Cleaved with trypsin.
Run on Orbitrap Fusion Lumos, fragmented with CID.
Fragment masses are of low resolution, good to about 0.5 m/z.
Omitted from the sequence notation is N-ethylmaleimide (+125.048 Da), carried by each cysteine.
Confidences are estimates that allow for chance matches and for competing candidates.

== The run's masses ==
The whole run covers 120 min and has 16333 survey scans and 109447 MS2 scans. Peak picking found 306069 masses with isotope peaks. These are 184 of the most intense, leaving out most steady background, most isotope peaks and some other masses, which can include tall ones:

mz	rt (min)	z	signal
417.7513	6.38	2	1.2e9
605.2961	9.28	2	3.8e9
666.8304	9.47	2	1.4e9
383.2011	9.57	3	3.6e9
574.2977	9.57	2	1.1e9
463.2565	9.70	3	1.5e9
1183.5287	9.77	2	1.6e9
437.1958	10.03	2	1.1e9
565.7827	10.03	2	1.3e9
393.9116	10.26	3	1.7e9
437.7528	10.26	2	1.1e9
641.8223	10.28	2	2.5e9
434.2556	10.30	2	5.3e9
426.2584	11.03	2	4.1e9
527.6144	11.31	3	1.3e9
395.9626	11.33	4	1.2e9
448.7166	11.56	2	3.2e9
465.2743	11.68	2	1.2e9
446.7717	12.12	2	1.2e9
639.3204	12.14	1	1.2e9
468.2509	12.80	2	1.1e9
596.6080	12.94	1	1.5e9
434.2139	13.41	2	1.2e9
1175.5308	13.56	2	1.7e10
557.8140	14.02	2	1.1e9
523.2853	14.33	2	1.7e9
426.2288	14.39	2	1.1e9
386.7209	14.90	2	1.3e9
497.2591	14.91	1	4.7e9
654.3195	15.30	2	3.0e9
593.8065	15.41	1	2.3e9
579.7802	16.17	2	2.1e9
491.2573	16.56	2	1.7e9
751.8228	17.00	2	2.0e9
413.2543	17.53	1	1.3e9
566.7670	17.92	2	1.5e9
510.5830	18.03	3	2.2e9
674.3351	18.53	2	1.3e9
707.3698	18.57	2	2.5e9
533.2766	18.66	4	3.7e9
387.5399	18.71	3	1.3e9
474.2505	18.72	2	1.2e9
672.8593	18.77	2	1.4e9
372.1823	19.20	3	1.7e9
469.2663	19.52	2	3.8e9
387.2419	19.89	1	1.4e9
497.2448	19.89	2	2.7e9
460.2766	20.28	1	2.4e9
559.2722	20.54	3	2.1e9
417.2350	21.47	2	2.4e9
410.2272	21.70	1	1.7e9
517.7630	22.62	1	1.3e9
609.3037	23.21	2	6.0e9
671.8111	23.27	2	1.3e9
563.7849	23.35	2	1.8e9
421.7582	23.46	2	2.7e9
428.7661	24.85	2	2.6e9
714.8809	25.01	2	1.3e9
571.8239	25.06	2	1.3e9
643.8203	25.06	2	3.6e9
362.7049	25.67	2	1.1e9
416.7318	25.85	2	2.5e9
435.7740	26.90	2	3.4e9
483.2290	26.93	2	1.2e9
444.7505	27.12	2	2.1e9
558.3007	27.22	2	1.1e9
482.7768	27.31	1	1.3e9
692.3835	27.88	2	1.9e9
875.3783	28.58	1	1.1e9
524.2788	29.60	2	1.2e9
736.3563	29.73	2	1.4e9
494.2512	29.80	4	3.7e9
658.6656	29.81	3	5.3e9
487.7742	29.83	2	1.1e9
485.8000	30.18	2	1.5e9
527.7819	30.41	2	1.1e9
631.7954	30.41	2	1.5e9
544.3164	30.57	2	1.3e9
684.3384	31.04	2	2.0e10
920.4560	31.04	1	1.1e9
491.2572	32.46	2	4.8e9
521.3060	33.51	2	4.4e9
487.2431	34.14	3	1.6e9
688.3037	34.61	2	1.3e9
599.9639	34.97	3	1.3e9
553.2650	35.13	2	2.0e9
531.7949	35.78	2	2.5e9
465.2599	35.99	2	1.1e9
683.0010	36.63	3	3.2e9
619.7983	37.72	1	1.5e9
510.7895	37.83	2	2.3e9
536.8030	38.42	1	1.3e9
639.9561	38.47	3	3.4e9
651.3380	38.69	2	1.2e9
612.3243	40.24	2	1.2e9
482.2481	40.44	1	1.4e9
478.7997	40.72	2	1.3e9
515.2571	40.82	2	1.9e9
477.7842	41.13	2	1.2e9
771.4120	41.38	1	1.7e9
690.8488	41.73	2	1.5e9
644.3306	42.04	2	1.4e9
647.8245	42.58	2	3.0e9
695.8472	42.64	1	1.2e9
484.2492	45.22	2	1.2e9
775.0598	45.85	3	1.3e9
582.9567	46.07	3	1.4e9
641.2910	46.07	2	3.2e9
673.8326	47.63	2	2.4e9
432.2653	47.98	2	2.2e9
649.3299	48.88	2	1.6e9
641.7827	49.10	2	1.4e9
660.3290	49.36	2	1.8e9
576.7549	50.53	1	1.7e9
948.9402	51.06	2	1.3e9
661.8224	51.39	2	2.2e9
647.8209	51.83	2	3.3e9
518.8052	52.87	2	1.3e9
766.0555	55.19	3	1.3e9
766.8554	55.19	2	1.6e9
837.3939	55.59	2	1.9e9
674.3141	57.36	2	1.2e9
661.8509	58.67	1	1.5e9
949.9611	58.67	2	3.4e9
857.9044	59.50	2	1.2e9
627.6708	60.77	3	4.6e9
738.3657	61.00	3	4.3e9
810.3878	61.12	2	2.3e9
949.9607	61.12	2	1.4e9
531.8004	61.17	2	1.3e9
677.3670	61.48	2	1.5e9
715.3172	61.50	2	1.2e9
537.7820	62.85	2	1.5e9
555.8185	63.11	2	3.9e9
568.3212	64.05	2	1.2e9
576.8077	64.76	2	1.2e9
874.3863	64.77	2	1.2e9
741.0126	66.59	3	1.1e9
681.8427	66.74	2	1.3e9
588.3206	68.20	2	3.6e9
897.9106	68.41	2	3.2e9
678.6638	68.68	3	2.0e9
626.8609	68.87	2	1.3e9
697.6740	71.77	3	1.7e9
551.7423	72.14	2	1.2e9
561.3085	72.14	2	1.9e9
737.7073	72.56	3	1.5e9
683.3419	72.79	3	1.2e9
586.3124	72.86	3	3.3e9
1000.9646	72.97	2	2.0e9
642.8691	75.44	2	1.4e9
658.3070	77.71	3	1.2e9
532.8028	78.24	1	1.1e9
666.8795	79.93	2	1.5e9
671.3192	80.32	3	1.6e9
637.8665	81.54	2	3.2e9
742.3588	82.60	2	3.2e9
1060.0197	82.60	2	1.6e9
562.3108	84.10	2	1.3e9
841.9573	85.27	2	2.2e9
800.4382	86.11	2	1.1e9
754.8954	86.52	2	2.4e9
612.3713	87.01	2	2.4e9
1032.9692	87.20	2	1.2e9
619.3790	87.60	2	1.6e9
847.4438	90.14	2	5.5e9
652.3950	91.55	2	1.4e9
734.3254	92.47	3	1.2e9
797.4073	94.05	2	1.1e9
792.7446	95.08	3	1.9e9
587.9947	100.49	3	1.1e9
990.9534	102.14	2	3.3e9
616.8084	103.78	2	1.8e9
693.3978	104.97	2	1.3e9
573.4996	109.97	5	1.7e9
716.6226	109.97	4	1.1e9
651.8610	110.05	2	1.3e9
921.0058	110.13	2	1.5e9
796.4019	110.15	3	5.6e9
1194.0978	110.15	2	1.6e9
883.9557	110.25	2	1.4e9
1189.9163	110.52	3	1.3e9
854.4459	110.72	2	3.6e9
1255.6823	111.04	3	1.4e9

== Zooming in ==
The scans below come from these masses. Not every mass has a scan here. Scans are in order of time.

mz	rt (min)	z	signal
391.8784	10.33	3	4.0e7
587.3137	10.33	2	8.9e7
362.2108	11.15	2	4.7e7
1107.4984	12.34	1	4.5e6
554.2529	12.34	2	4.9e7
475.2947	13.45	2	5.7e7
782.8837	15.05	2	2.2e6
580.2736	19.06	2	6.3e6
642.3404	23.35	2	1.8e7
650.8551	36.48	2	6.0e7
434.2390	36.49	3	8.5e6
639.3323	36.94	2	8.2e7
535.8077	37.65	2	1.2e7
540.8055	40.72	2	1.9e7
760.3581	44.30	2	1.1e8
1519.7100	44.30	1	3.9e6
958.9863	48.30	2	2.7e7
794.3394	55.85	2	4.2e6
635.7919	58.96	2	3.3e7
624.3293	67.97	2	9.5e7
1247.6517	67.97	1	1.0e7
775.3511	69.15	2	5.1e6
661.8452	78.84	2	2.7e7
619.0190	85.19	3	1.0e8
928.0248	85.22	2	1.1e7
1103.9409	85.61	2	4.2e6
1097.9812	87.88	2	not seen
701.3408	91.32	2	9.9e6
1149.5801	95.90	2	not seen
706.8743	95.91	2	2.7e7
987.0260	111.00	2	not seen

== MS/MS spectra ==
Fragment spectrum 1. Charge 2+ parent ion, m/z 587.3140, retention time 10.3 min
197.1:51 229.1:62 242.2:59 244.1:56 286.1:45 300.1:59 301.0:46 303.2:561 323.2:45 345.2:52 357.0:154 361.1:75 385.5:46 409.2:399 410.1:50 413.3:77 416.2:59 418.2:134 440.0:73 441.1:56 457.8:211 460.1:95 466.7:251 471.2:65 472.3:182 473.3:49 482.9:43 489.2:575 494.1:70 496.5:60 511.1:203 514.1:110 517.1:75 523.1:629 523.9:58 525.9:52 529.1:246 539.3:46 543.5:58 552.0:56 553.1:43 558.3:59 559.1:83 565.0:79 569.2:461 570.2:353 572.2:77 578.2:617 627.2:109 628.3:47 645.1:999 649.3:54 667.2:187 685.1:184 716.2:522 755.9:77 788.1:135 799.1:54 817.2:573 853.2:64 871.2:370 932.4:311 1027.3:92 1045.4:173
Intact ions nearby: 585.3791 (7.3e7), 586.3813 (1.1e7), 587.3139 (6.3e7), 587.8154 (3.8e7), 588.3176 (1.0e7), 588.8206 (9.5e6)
Putative peptide: GALDTAGVADRK
P(correct): 99%
Matched peaks:
303.2  y2
418.2  y3
489.2  y4
645.1  y6
323.2  y6²⁺
716.2  y7
817.2  y8
409.2  y8²⁺
932.4  y9
466.7  y9²⁺
1045.4  y10
523.1  y10²⁺
559.1  y11²⁺
242.2  b3
357.0  b4
529.1  b6
685.1  b8
871.2  b10
1027.3  b11
286.1  y2-NH3
471.2  y4-H2O
627.2  y6-H2O
440.0  b5-H2O
511.1  b6-H2O
667.2  b8-H2O
853.2  b10-H2O
457.8  y9-H2O²⁺ or b5
514.1  b11²⁺ or y10-H2O²⁺
578.2  prec-H2O²⁺
628.3  y6-H2O 13C

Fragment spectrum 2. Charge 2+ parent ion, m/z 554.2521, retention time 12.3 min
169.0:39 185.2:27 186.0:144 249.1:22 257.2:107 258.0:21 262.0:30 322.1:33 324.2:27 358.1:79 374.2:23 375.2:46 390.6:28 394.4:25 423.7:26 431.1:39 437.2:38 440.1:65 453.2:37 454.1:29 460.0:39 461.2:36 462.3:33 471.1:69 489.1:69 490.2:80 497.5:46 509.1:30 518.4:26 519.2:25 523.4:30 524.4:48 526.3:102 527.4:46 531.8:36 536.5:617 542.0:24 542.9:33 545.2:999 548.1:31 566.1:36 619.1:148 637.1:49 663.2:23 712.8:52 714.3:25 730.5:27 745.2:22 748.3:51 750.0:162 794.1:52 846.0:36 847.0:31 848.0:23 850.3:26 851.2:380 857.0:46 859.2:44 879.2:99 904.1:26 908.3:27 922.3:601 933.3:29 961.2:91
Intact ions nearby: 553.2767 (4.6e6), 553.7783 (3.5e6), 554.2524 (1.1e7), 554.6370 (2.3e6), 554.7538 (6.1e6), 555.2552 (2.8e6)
Putative peptide: GQATMEDLDK
P(correct): 99%
Matched peaks:
262.0  y2
375.2  y3
490.2  y4
619.1  y5
750.0  y6
851.2  y7
922.3  y8
186.0  b2
257.2  b3
489.1  b5
961.2  b9
169.0  b2-NH3
471.1  b5-H2O
545.2  prec-H2O²⁺

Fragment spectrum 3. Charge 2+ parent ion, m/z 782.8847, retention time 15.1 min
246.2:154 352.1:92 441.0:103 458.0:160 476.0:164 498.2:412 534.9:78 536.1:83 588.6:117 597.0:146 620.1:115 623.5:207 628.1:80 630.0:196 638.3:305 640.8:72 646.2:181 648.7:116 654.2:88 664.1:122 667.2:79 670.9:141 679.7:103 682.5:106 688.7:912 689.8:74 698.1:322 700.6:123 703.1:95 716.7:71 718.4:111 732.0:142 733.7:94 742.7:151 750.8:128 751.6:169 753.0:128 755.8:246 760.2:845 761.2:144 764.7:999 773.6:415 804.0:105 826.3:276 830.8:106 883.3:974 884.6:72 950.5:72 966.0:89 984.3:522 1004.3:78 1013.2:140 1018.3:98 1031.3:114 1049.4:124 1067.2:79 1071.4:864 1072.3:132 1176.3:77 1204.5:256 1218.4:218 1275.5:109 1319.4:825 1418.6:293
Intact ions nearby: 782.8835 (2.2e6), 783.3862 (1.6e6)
Putative peptide: TSTGFSTGGATVHDVK
P(correct): 99%
Matched peaks:
246.2  y2
498.2  y4
597.0  y5
698.1  y6
826.3  y8
883.3  y9
984.3  y10
1071.4  y11
536.1  y11²⁺
1218.4  y12
1275.5  y13
638.3  y13²⁺
688.7  y14²⁺
1067.2  b12
1204.5  b13
1319.4  b14
1418.6  b15
476.0  b5-H2O
664.1  b7-H2O
950.5  b11-H2O
1049.4  b12-H2O
654.2  a7
1176.3  a13
773.6  prec-H2O²⁺
1072.3  y11 13C

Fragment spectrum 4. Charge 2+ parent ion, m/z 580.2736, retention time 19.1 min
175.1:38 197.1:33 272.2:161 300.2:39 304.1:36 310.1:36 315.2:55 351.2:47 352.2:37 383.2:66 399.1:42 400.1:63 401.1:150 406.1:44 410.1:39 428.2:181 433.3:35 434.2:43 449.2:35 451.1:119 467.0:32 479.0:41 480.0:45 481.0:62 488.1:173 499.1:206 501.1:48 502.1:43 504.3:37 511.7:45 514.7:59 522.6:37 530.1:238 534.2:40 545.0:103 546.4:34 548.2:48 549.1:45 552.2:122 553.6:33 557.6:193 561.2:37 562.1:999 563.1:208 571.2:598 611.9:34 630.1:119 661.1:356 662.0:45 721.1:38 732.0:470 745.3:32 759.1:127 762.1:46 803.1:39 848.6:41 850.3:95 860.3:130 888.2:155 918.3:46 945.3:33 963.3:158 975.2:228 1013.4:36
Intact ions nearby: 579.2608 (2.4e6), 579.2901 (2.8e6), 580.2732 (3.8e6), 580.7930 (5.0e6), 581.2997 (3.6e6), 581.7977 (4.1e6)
Putative peptide: ALDGAAMEEPR
P(correct): 99%
Matched peaks:
175.1  y1
401.1  y3
530.1  y4
661.1  y5
732.0  y6
803.1  y7
860.3  y8
975.2  y9
488.1  y9²⁺
545.0  y10²⁺
300.2  b3
428.2  b5
499.1  b6
630.1  b7
759.1  b8
888.2  b9
383.2  y3-H2O
410.1  b5-H2O
481.0  b6-H2O
400.1  a5
272.2  y2 or a3
571.2  prec-H2O²⁺
662.0  y5 13C

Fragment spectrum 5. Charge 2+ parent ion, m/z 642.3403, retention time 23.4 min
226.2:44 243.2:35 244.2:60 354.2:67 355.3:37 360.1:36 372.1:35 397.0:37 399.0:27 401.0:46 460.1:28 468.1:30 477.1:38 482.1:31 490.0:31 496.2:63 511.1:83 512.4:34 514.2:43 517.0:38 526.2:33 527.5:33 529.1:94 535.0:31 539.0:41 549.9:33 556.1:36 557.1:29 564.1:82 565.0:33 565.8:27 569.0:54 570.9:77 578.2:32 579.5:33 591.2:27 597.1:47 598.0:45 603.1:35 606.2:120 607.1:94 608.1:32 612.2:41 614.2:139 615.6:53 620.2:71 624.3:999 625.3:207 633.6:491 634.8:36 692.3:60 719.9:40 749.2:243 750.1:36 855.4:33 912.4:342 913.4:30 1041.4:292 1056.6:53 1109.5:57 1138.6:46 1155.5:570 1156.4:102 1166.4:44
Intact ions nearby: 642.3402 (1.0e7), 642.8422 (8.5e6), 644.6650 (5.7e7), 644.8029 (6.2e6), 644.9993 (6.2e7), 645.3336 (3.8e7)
Putative peptide: KNEYGQYLLR
P(correct): 99%
Matched peaks:
401.0  y3
692.3  y5
749.2  y6
912.4  y7
1041.4  y8
1155.5  y9
578.2  y9²⁺
243.2  b2
372.1  b3
1109.5  b9
354.2  b3-H2O
564.1  y4 or a5
633.6  prec-H2O²⁺
750.1  y6 13C
913.4  y7 13C
1156.4  y9 13C

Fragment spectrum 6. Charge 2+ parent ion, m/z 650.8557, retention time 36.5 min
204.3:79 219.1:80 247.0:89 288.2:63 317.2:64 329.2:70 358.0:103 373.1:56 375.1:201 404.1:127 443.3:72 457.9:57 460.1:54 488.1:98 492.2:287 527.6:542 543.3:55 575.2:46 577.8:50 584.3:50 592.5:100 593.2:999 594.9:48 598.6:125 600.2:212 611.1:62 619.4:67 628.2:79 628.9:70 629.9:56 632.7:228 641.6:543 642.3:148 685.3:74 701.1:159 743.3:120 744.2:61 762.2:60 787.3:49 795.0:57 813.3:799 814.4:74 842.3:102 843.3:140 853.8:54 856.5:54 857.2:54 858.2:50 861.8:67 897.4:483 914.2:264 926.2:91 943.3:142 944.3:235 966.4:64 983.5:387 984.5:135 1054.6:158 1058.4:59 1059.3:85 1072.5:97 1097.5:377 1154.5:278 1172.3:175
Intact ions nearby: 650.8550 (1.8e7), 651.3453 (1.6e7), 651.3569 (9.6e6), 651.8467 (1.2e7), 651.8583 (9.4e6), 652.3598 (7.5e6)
Putative peptide: DMAGIGRPVSLGK
P(correct): 99%
Matched peaks:
317.2  y3
404.1  y4
600.2  y6
813.3  y8
983.5  y10
492.2  y10²⁺
1054.6  y11
527.6  y11²⁺
593.2  y12²⁺
247.0  b2
375.1  b4
488.1  b5
701.1  b7
897.4  b9
1097.5  b11
1154.5  b12
358.0  b4-NH3
966.4  b10-H2O
219.1  a2
460.1  a5
641.6  prec-H2O²⁺
814.4  y8 13C

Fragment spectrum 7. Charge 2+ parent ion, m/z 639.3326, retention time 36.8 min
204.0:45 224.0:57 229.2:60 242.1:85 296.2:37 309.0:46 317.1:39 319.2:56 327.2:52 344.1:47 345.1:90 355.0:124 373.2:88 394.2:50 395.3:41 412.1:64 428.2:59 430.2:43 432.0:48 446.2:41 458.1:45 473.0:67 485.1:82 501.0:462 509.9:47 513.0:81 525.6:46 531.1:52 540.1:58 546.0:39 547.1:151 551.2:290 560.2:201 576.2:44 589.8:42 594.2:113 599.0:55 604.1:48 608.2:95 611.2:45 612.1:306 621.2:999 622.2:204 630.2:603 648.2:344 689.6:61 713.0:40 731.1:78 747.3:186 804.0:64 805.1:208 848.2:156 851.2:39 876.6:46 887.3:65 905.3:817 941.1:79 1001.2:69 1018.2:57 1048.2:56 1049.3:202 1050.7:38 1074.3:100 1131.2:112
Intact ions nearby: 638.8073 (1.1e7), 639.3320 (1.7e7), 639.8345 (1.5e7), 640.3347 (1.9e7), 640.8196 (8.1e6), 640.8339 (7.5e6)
Putative peptide: GTTIGTVTDLDGK
P(correct): 99%
Matched peaks:
204.0  y2
432.0  y4
547.1  y5
648.2  y6
747.3  y7
848.2  y8
905.3  y9
560.2  y11²⁺
373.2  b4
430.2  b5
531.1  b6
731.1  b8
1074.3  b11
887.3  y9-H2O
551.2  y11-H2O²⁺
242.1  b3-H2O
355.0  b4-H2O
412.1  b5-H2O
513.0  b6-H2O
612.1  b7-H2O
345.1  a4

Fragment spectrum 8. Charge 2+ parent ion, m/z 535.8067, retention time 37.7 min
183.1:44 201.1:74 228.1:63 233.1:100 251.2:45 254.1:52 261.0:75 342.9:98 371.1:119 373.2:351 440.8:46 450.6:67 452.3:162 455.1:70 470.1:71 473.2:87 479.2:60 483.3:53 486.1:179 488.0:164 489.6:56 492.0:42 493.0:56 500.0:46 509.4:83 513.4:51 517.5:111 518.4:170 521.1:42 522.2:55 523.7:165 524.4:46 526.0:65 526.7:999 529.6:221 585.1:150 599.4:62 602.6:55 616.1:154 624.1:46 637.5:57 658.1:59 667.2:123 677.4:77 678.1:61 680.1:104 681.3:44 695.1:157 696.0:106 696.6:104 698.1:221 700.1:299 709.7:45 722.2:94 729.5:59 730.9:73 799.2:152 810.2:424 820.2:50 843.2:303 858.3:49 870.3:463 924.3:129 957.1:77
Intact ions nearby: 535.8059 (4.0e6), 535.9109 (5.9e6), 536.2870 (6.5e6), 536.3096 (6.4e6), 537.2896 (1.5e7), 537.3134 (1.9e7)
Putative peptide: VTAVDVIPEK
P(correct): 99%
Matched peaks:
373.2  y3
700.1  y6
799.2  y7
870.3  y8
201.1  b2
371.1  b4
698.1  b7
924.3  b9
183.1  b2-H2O
486.1  y4 or b5
585.1  b6 or y5
526.7  prec-H2O²⁺

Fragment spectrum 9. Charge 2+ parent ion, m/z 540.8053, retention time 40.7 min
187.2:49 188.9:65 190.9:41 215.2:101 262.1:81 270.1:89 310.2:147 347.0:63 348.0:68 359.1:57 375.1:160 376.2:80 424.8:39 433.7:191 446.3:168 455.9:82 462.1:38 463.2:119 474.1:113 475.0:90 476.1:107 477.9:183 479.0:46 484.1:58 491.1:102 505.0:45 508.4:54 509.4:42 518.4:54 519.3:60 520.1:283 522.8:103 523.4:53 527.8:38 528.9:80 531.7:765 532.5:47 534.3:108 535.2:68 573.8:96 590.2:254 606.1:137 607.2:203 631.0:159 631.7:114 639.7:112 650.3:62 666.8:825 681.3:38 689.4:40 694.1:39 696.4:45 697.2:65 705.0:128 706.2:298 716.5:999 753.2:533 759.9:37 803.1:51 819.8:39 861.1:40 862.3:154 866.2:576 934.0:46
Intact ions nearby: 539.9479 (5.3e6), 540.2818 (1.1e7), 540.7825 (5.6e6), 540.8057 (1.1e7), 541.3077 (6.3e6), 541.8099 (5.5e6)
Putative peptide: LTIYNTLSR
P(correct): 99%
Matched peaks:
262.1  y2
375.1  y3
476.1  y4
590.2  y5
753.2  y6
866.2  y7
433.7  y7²⁺
484.1  y8²⁺
491.1  b4
706.2  b6
531.7  prec-H2O²⁺

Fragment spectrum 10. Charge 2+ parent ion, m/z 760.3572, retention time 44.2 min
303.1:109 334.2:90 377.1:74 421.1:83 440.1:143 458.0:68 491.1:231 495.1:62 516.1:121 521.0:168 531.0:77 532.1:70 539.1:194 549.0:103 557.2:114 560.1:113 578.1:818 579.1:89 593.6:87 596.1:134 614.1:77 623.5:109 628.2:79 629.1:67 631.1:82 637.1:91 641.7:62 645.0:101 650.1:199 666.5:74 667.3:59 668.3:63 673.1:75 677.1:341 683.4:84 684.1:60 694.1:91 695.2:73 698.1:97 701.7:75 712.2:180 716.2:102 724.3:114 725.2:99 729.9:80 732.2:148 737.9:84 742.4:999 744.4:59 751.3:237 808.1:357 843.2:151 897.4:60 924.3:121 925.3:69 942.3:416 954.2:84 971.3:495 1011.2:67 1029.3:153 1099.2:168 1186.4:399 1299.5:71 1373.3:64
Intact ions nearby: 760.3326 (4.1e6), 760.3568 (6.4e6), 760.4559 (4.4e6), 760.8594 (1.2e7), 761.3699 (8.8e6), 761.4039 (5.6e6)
Putative peptide: GYLSQYMVSNTEK
P(correct): 99%
Matched peaks:
377.1  y3
491.1  y4
578.1  y5
677.1  y6
808.1  y7
971.3  y8
1099.2  y9
1186.4  y10
593.6  y10²⁺
1299.5  y11
650.1  y11²⁺
732.2  y12²⁺
334.2  b3
421.1  b4
549.0  b5
712.2  b6
843.2  b7
942.3  b8
1029.3  b9
1373.3  b12
560.1  y5-H2O
954.2  y8-NH3
531.0  b5-H2O
694.1  b6-H2O
924.3  b8-H2O
751.3  prec-H2O²⁺
579.1  y5 13C

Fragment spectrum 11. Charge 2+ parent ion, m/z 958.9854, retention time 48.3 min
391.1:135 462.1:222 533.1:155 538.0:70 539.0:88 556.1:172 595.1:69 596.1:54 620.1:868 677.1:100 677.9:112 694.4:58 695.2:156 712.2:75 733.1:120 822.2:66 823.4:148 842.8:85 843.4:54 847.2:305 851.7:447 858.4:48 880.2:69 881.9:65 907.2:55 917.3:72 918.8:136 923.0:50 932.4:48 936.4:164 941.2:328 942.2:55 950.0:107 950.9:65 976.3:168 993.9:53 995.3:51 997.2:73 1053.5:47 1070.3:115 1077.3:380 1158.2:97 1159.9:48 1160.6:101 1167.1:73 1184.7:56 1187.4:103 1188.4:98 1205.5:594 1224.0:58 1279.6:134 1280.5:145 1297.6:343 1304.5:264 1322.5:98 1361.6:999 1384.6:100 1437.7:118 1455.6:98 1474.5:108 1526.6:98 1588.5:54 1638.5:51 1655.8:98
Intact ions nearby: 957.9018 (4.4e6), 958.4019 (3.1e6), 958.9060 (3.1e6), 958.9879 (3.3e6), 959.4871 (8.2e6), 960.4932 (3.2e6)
Putative peptide: TINNLGVQTENLSAAESR
P(correct): 99%
Matched peaks:
391.1  y3
462.1  y4
533.1  y5
620.1  y6
733.1  y7
847.2  y8
976.3  y9
1077.3  y10
1205.5  y11
1304.5  y12
1361.6  y13
1474.5  y14
1588.5  y15
851.7  y16²⁺
556.1  b5
712.2  b7
941.2  b9
1070.3  b10
1184.7  b11
1297.6  b12
1384.6  b13
1455.6  b14
1526.6  b15
1655.8  b16
1187.4  y11-H2O
842.8  y16-H2O²⁺
538.0  b5-H2O
595.1  b6-H2O
695.2  b7-NH3
822.2  b8-H2O
823.4  b8-NH3
1053.5  b10-NH3
1279.6  b12-H2O
1280.5  b12-NH3
1437.7  b14-H2O
1638.5  b16-NH3
539.0  b5-NH3 or y10²⁺
950.0  prec-H2O²⁺
942.2  b9 13C
1188.4  y11-H2O 13C

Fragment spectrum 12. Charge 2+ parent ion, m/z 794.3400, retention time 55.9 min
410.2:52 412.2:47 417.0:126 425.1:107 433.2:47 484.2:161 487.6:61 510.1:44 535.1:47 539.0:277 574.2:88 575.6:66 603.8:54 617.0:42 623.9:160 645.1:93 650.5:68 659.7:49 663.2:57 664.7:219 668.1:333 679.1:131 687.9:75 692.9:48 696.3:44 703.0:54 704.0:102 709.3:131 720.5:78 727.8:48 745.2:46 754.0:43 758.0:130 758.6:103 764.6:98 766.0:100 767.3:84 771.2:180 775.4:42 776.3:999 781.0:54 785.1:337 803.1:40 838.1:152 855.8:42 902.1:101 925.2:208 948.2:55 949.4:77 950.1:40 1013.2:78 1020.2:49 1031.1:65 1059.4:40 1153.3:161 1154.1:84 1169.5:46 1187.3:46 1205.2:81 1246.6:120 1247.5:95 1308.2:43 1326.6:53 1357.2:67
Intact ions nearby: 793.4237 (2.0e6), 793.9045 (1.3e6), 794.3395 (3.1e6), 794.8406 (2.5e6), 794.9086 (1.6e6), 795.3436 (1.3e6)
Putative peptide: ETGFCSGIENYSR
P(correct): 99%
Matched peaks:
425.1  y3
539.0  y4
668.1  y5
838.1  y7
925.2  y8
1153.3  y9
679.1  y11²⁺
417.0  b4-H2O
645.1  b5-H2O
902.1  b8-H2O
1031.1  b9-H2O
1308.2  b11-H2O
785.1  prec-H2O²⁺

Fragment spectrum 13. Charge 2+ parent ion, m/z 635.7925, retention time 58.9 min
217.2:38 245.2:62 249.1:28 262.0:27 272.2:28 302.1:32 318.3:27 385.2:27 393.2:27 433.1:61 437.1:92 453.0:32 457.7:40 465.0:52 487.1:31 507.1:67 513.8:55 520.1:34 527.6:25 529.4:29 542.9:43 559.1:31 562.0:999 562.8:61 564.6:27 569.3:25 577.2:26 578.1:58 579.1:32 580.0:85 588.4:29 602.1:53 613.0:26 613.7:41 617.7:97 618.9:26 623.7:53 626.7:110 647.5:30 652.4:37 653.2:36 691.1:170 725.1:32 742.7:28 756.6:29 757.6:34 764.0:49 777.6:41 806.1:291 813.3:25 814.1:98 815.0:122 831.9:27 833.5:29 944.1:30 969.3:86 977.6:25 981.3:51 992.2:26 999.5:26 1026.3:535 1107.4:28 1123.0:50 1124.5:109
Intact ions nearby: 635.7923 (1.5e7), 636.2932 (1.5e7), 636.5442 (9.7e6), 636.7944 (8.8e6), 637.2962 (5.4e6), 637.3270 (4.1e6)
Putative peptide: FPGYDLANMDK
P(correct): 99%
Matched peaks:
262.0  y2
393.2  y3
507.1  y4
578.1  y5
691.1  y6
806.1  y7
969.3  y8
1026.3  y9
302.1  b3
465.0  b4
580.0  b5
1124.5  b10
992.2  b9-NH3
1107.4  b10-NH3
437.1  a4
562.0  y10²⁺ or b5-H2O
626.7  prec-H2O²⁺

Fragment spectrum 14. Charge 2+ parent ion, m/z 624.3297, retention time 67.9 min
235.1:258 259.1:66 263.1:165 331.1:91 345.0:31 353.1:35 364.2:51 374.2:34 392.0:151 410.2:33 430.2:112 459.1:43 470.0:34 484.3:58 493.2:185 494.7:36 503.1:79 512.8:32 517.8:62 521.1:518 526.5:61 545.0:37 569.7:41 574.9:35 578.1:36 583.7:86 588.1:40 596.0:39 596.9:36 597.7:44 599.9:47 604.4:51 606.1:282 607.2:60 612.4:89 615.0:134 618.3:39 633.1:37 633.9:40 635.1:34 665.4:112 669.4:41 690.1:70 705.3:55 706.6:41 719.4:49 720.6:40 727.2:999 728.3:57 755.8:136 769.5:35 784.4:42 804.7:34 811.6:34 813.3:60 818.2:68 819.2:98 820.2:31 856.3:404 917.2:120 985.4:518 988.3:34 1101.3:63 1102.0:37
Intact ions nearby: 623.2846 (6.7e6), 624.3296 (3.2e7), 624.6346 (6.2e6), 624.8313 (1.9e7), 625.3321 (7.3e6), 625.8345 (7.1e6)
Putative peptide: DFEEPTVVALK
P(correct): 99%
Matched peaks:
331.1  y3
430.2  y4
727.2  y7
856.3  y8
985.4  y9
493.2  y9²⁺
263.1  b2
392.0  b3
521.1  b4
618.3  b5
818.2  b7
917.2  b8
988.3  b9
503.1  b4-H2O
235.1  a2
615.0  prec-H2O²⁺
728.3  y7 13C

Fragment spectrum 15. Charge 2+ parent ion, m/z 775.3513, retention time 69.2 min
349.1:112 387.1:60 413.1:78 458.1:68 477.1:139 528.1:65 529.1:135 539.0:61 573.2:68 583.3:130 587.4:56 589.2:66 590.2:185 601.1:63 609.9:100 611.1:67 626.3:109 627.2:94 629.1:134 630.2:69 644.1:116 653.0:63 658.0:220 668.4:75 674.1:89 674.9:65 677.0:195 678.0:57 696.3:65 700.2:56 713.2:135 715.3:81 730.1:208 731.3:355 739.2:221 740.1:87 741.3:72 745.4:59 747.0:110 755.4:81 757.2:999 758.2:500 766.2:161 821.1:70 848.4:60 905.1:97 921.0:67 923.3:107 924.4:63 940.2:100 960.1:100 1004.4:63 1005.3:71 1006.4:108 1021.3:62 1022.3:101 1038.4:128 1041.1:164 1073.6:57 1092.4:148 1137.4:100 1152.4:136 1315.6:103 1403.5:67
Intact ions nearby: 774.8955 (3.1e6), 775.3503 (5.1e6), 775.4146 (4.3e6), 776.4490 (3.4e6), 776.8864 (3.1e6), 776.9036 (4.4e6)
Putative peptide: AYYNDFWLQSDK
P(correct): 99%
Matched peaks:
349.1  y3
477.1  y4
590.2  y5
923.3  y7
1038.4  y8
1152.4  y9
1315.6  y10
960.1  b7
1403.5  b11
573.2  y5-NH3
1021.3  y8-NH3
609.9  b5-NH3
757.2  b6-NH3
766.2  prec-H2O²⁺
758.2  b6-NH3 13C
924.4  y7 13C

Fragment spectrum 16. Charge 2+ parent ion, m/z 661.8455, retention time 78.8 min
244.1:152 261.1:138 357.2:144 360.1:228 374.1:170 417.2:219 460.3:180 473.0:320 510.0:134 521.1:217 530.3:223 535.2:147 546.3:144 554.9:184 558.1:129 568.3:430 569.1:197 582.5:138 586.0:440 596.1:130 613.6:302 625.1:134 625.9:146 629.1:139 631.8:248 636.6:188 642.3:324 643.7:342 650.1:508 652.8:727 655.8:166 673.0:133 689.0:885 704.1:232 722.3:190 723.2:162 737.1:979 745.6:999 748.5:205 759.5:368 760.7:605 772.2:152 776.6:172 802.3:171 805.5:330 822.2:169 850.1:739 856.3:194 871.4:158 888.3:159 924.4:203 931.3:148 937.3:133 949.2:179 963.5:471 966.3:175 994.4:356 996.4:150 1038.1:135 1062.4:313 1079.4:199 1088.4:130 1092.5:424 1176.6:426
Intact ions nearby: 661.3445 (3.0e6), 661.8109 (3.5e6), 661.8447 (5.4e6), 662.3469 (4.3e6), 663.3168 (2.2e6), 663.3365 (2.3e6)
Putative peptide: TEELLSEFINK
P(correct): 99%
Matched peaks:
261.1  y2
374.1  y3
521.1  y4
650.1  y5
737.1  y6
850.1  y7
963.5  y8
1092.5  y9
360.1  b3
473.0  b4
586.0  b5
673.0  b6
802.3  b7
949.2  b8
1062.4  b9
1176.6  b10
931.3  b8-H2O
652.8  prec-H2O²⁺

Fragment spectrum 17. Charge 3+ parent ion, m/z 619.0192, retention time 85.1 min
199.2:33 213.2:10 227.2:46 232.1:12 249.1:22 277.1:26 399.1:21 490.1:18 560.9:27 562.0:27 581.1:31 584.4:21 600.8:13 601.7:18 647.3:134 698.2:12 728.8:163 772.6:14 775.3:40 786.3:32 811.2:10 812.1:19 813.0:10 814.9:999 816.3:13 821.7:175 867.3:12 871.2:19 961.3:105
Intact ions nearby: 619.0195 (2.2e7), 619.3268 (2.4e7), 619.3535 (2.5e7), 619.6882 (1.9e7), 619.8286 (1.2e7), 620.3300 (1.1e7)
Putative peptide: LIGDYPVIGIRPTIDGR
P(correct): 99%
Matched peaks:
560.9  y5
647.3  y12²⁺
728.8  y13²⁺
786.3  y14²⁺
814.9  y15²⁺
227.2  b2
399.1  b4
562.0  b5
199.2  a2

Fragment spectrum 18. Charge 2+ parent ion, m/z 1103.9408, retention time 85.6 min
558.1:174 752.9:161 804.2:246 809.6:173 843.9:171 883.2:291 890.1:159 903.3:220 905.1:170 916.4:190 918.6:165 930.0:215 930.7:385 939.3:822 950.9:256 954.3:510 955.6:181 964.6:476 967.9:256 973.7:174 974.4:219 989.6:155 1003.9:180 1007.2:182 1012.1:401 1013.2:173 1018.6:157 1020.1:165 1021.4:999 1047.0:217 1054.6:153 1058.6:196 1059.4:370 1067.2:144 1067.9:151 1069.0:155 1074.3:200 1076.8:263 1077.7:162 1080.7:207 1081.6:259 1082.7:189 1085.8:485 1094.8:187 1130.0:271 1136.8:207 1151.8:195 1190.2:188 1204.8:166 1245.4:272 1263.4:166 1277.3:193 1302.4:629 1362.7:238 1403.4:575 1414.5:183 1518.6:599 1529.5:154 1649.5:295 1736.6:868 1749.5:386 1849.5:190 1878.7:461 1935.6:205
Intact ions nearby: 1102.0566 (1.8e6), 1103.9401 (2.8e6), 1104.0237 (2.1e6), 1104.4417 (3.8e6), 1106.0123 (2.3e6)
Putative peptide: IEDISMDTGDAEHDGYEYF
P(correct): 99%
Matched peaks:
1059.4  y8
1245.4  y10
1302.4  y11
1403.4  y12
1518.6  y13
1649.5  y14
1736.6  y15
1849.5  y16
558.1  b5
804.2  b7
1277.3  b12
1414.5  b13
1529.5  b14
1749.5  b16
1878.7  b17
1021.4  b18²⁺
1094.8  prec-H2O²⁺

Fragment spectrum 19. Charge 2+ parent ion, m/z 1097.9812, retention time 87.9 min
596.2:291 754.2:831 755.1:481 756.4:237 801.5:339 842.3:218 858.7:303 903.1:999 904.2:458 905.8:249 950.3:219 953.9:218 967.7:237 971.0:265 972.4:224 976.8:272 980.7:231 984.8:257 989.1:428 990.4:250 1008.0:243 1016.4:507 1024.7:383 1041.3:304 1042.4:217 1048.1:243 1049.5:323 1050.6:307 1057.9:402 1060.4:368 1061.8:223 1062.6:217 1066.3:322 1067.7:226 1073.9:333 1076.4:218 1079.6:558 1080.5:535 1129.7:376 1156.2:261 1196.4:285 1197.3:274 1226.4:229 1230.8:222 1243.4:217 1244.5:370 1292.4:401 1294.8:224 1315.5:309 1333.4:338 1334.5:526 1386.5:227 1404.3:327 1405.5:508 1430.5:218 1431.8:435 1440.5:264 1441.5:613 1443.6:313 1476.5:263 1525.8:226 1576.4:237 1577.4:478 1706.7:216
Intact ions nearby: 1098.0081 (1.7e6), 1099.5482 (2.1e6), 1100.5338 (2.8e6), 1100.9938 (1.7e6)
Putative peptide: SNWVMTAAHCVDSPMTYR selected as M+1
P(correct): 60%
Alternative assignments: another sequence or form, probability 40%
Matched peaks:
754.2  y6
1196.4  y9
1333.4  y10
1404.3  y11
1576.4  y13
1226.4  b10
1440.5  b12
950.3  y8-H2O
1386.5  y11-H2O
755.1  y6 13C

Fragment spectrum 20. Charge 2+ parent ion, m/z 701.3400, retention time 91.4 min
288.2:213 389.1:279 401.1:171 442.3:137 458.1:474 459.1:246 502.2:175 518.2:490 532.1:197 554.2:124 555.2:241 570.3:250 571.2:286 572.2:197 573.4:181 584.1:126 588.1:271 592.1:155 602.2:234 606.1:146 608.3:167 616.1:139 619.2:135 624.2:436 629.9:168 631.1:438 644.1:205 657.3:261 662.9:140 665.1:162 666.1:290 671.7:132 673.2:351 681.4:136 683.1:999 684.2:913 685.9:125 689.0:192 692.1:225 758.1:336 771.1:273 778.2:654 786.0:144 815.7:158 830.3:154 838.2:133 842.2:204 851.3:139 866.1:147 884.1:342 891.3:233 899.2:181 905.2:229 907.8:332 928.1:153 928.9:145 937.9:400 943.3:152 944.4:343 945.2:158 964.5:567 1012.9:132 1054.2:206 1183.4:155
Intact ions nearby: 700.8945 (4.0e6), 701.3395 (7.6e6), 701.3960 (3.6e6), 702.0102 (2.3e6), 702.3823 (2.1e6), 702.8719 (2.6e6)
Putative peptide: SMEYLFIEVDR
P(correct): 99%
Matched peaks:
389.1  y3
518.2  y4
631.1  y5
778.2  y6
891.3  y7
1054.2  y8
1183.4  y9
624.2  b5
771.1  b6
884.1  b7
606.1  b5-H2O
692.1  prec-H2O²⁺

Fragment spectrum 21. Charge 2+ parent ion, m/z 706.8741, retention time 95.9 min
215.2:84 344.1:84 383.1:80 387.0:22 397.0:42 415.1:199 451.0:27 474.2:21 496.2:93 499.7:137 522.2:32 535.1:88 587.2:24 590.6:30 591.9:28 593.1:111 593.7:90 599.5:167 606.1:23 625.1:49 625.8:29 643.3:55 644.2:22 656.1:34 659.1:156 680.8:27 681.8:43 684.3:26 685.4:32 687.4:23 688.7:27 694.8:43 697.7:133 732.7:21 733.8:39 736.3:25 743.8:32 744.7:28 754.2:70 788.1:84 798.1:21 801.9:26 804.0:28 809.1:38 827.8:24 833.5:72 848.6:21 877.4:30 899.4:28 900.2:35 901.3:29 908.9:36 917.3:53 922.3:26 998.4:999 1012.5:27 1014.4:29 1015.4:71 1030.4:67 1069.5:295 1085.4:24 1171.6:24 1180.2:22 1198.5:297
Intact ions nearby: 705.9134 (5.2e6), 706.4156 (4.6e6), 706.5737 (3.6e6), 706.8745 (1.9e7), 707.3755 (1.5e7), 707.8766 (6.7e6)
Putative peptide: TLEAPLEYINLH
P(correct): 99%
Matched peaks:
383.1  y3
496.2  y4
659.1  y5
788.1  y6
998.4  y8
499.7  y8²⁺
1069.5  y9
535.1  y9²⁺
1198.5  y10
599.5  y10²⁺
215.2  b2
344.1  b3
415.1  b4
625.1  b6
754.2  b7
917.3  b8
1030.4  b9
397.0  b4-H2O
736.3  b7-H2O
899.4  b8-H2O
1012.5  b9-H2O
387.0  a4
697.7  prec-H2O²⁺

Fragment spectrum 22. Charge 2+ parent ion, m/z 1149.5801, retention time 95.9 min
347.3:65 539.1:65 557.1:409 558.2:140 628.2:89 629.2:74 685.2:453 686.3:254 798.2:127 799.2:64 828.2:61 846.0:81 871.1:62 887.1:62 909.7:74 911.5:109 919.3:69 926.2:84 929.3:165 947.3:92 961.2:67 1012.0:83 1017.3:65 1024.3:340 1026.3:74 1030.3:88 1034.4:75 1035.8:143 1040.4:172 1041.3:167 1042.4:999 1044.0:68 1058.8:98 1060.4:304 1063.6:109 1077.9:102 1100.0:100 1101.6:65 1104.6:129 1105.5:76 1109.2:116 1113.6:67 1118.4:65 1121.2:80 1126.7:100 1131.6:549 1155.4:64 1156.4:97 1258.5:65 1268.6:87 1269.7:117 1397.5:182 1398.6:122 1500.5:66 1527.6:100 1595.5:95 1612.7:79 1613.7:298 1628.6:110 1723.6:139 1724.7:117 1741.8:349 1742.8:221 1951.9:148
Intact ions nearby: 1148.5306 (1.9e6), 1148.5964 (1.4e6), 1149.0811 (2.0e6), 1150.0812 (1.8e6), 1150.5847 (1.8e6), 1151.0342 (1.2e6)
Putative peptide: VEVDIN[Deamidated]TEELDNQIGAPLAEK
P(correct): 45%
Alternative assignments: VEVDINTEELDN[Deamidated]QIGAPLAEK, probability 40%; another sequence or form, probability 15%
Matched peaks for the first candidate:
557.1  y5
628.2  y6
685.2  y7
798.2  y8
926.2  y9
1040.4  y10
1155.4  y11
1268.6  y12
1397.5  y13
1035.8  y19²⁺
1100.0  y20²⁺
1030.3  b9
1258.5  b11
1500.5  b13
1613.7  b14
1741.8  b16
1951.9  b18
919.3  y17-H2O²⁺
1026.3  y19-H2O²⁺
1595.5  b14-H2O
1723.6  b16-H2O
558.2  y5 13C
686.3  y7 13C
799.2  y8 13C
1398.6  y13 13C

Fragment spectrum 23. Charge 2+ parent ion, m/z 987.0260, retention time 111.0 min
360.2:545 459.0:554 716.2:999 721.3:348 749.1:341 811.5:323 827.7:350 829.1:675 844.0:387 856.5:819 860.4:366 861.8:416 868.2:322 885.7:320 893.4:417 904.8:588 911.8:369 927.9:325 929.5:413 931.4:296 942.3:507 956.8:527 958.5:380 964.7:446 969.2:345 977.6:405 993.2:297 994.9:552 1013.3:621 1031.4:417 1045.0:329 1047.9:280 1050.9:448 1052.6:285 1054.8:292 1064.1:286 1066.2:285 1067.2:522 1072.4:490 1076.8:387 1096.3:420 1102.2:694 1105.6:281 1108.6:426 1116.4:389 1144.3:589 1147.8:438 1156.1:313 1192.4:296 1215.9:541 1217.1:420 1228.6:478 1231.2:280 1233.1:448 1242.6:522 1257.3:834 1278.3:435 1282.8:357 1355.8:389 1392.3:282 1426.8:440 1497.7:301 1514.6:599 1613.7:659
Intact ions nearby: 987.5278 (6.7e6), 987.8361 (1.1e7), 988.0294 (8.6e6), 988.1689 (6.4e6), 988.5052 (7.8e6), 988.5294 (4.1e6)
Putative peptide: NADFVALTQAILDAAVANR
P(correct): 99%
Matched peaks:
360.2  y3
459.0  y4
716.2  y7
829.1  y8
942.3  y9
1013.3  y10
1242.6  y12
1355.8  y13
1426.8  y14
1031.4  b10
1144.3  b11
1257.3  b12
1514.6  b15
1613.7  b16
977.6  prec-H2O²⁺

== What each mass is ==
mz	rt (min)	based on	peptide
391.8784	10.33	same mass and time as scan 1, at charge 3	GALDTAGVADRK
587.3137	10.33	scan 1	GALDTAGVADRK
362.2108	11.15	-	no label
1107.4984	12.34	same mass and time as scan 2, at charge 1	GQATMEDLDK
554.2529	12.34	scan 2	GQATMEDLDK
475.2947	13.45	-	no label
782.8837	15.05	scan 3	TSTGFSTGGATVHDVK
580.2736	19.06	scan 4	ALDGAAMEEPR
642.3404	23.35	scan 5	KNEYGQYLLR
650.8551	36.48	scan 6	DMAGIGRPVSLGK
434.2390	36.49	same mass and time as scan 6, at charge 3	DMAGIGRPVSLGK
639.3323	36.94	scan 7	GTTIGTVTDLDGK
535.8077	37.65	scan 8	VTAVDVIPEK
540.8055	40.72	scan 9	LTIYNTLSR
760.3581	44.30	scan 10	GYLSQYMVSNTEK
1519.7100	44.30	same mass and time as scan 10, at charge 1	GYLSQYMVSNTEK
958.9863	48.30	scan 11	TINNLGVQTENLSAAESR
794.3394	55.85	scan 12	ETGFCSGIENYSR
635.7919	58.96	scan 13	FPGYDLANMDK
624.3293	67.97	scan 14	DFEEPTVVALK
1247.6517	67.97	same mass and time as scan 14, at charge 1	DFEEPTVVALK
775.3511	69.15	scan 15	AYYNDFWLQSDK
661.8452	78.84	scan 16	TEELLSEFINK
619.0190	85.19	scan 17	LIGDYPVIGIRPTIDGR
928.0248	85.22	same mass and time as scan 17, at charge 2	LIGDYPVIGIRPTIDGR
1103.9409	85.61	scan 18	IEDISMDTGDAEHDGYEYF
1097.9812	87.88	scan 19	SNWVMTAAHCVDSPMTYR selected as M+1 (uncertain)
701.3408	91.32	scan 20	SMEYLFIEVDR
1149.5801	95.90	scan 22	VEVDIN[Deamidated]TEELDNQIGAPLAEK (uncertain)
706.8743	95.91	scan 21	TLEAPLEYINLH
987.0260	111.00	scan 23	NADFVALTQAILDAAVANR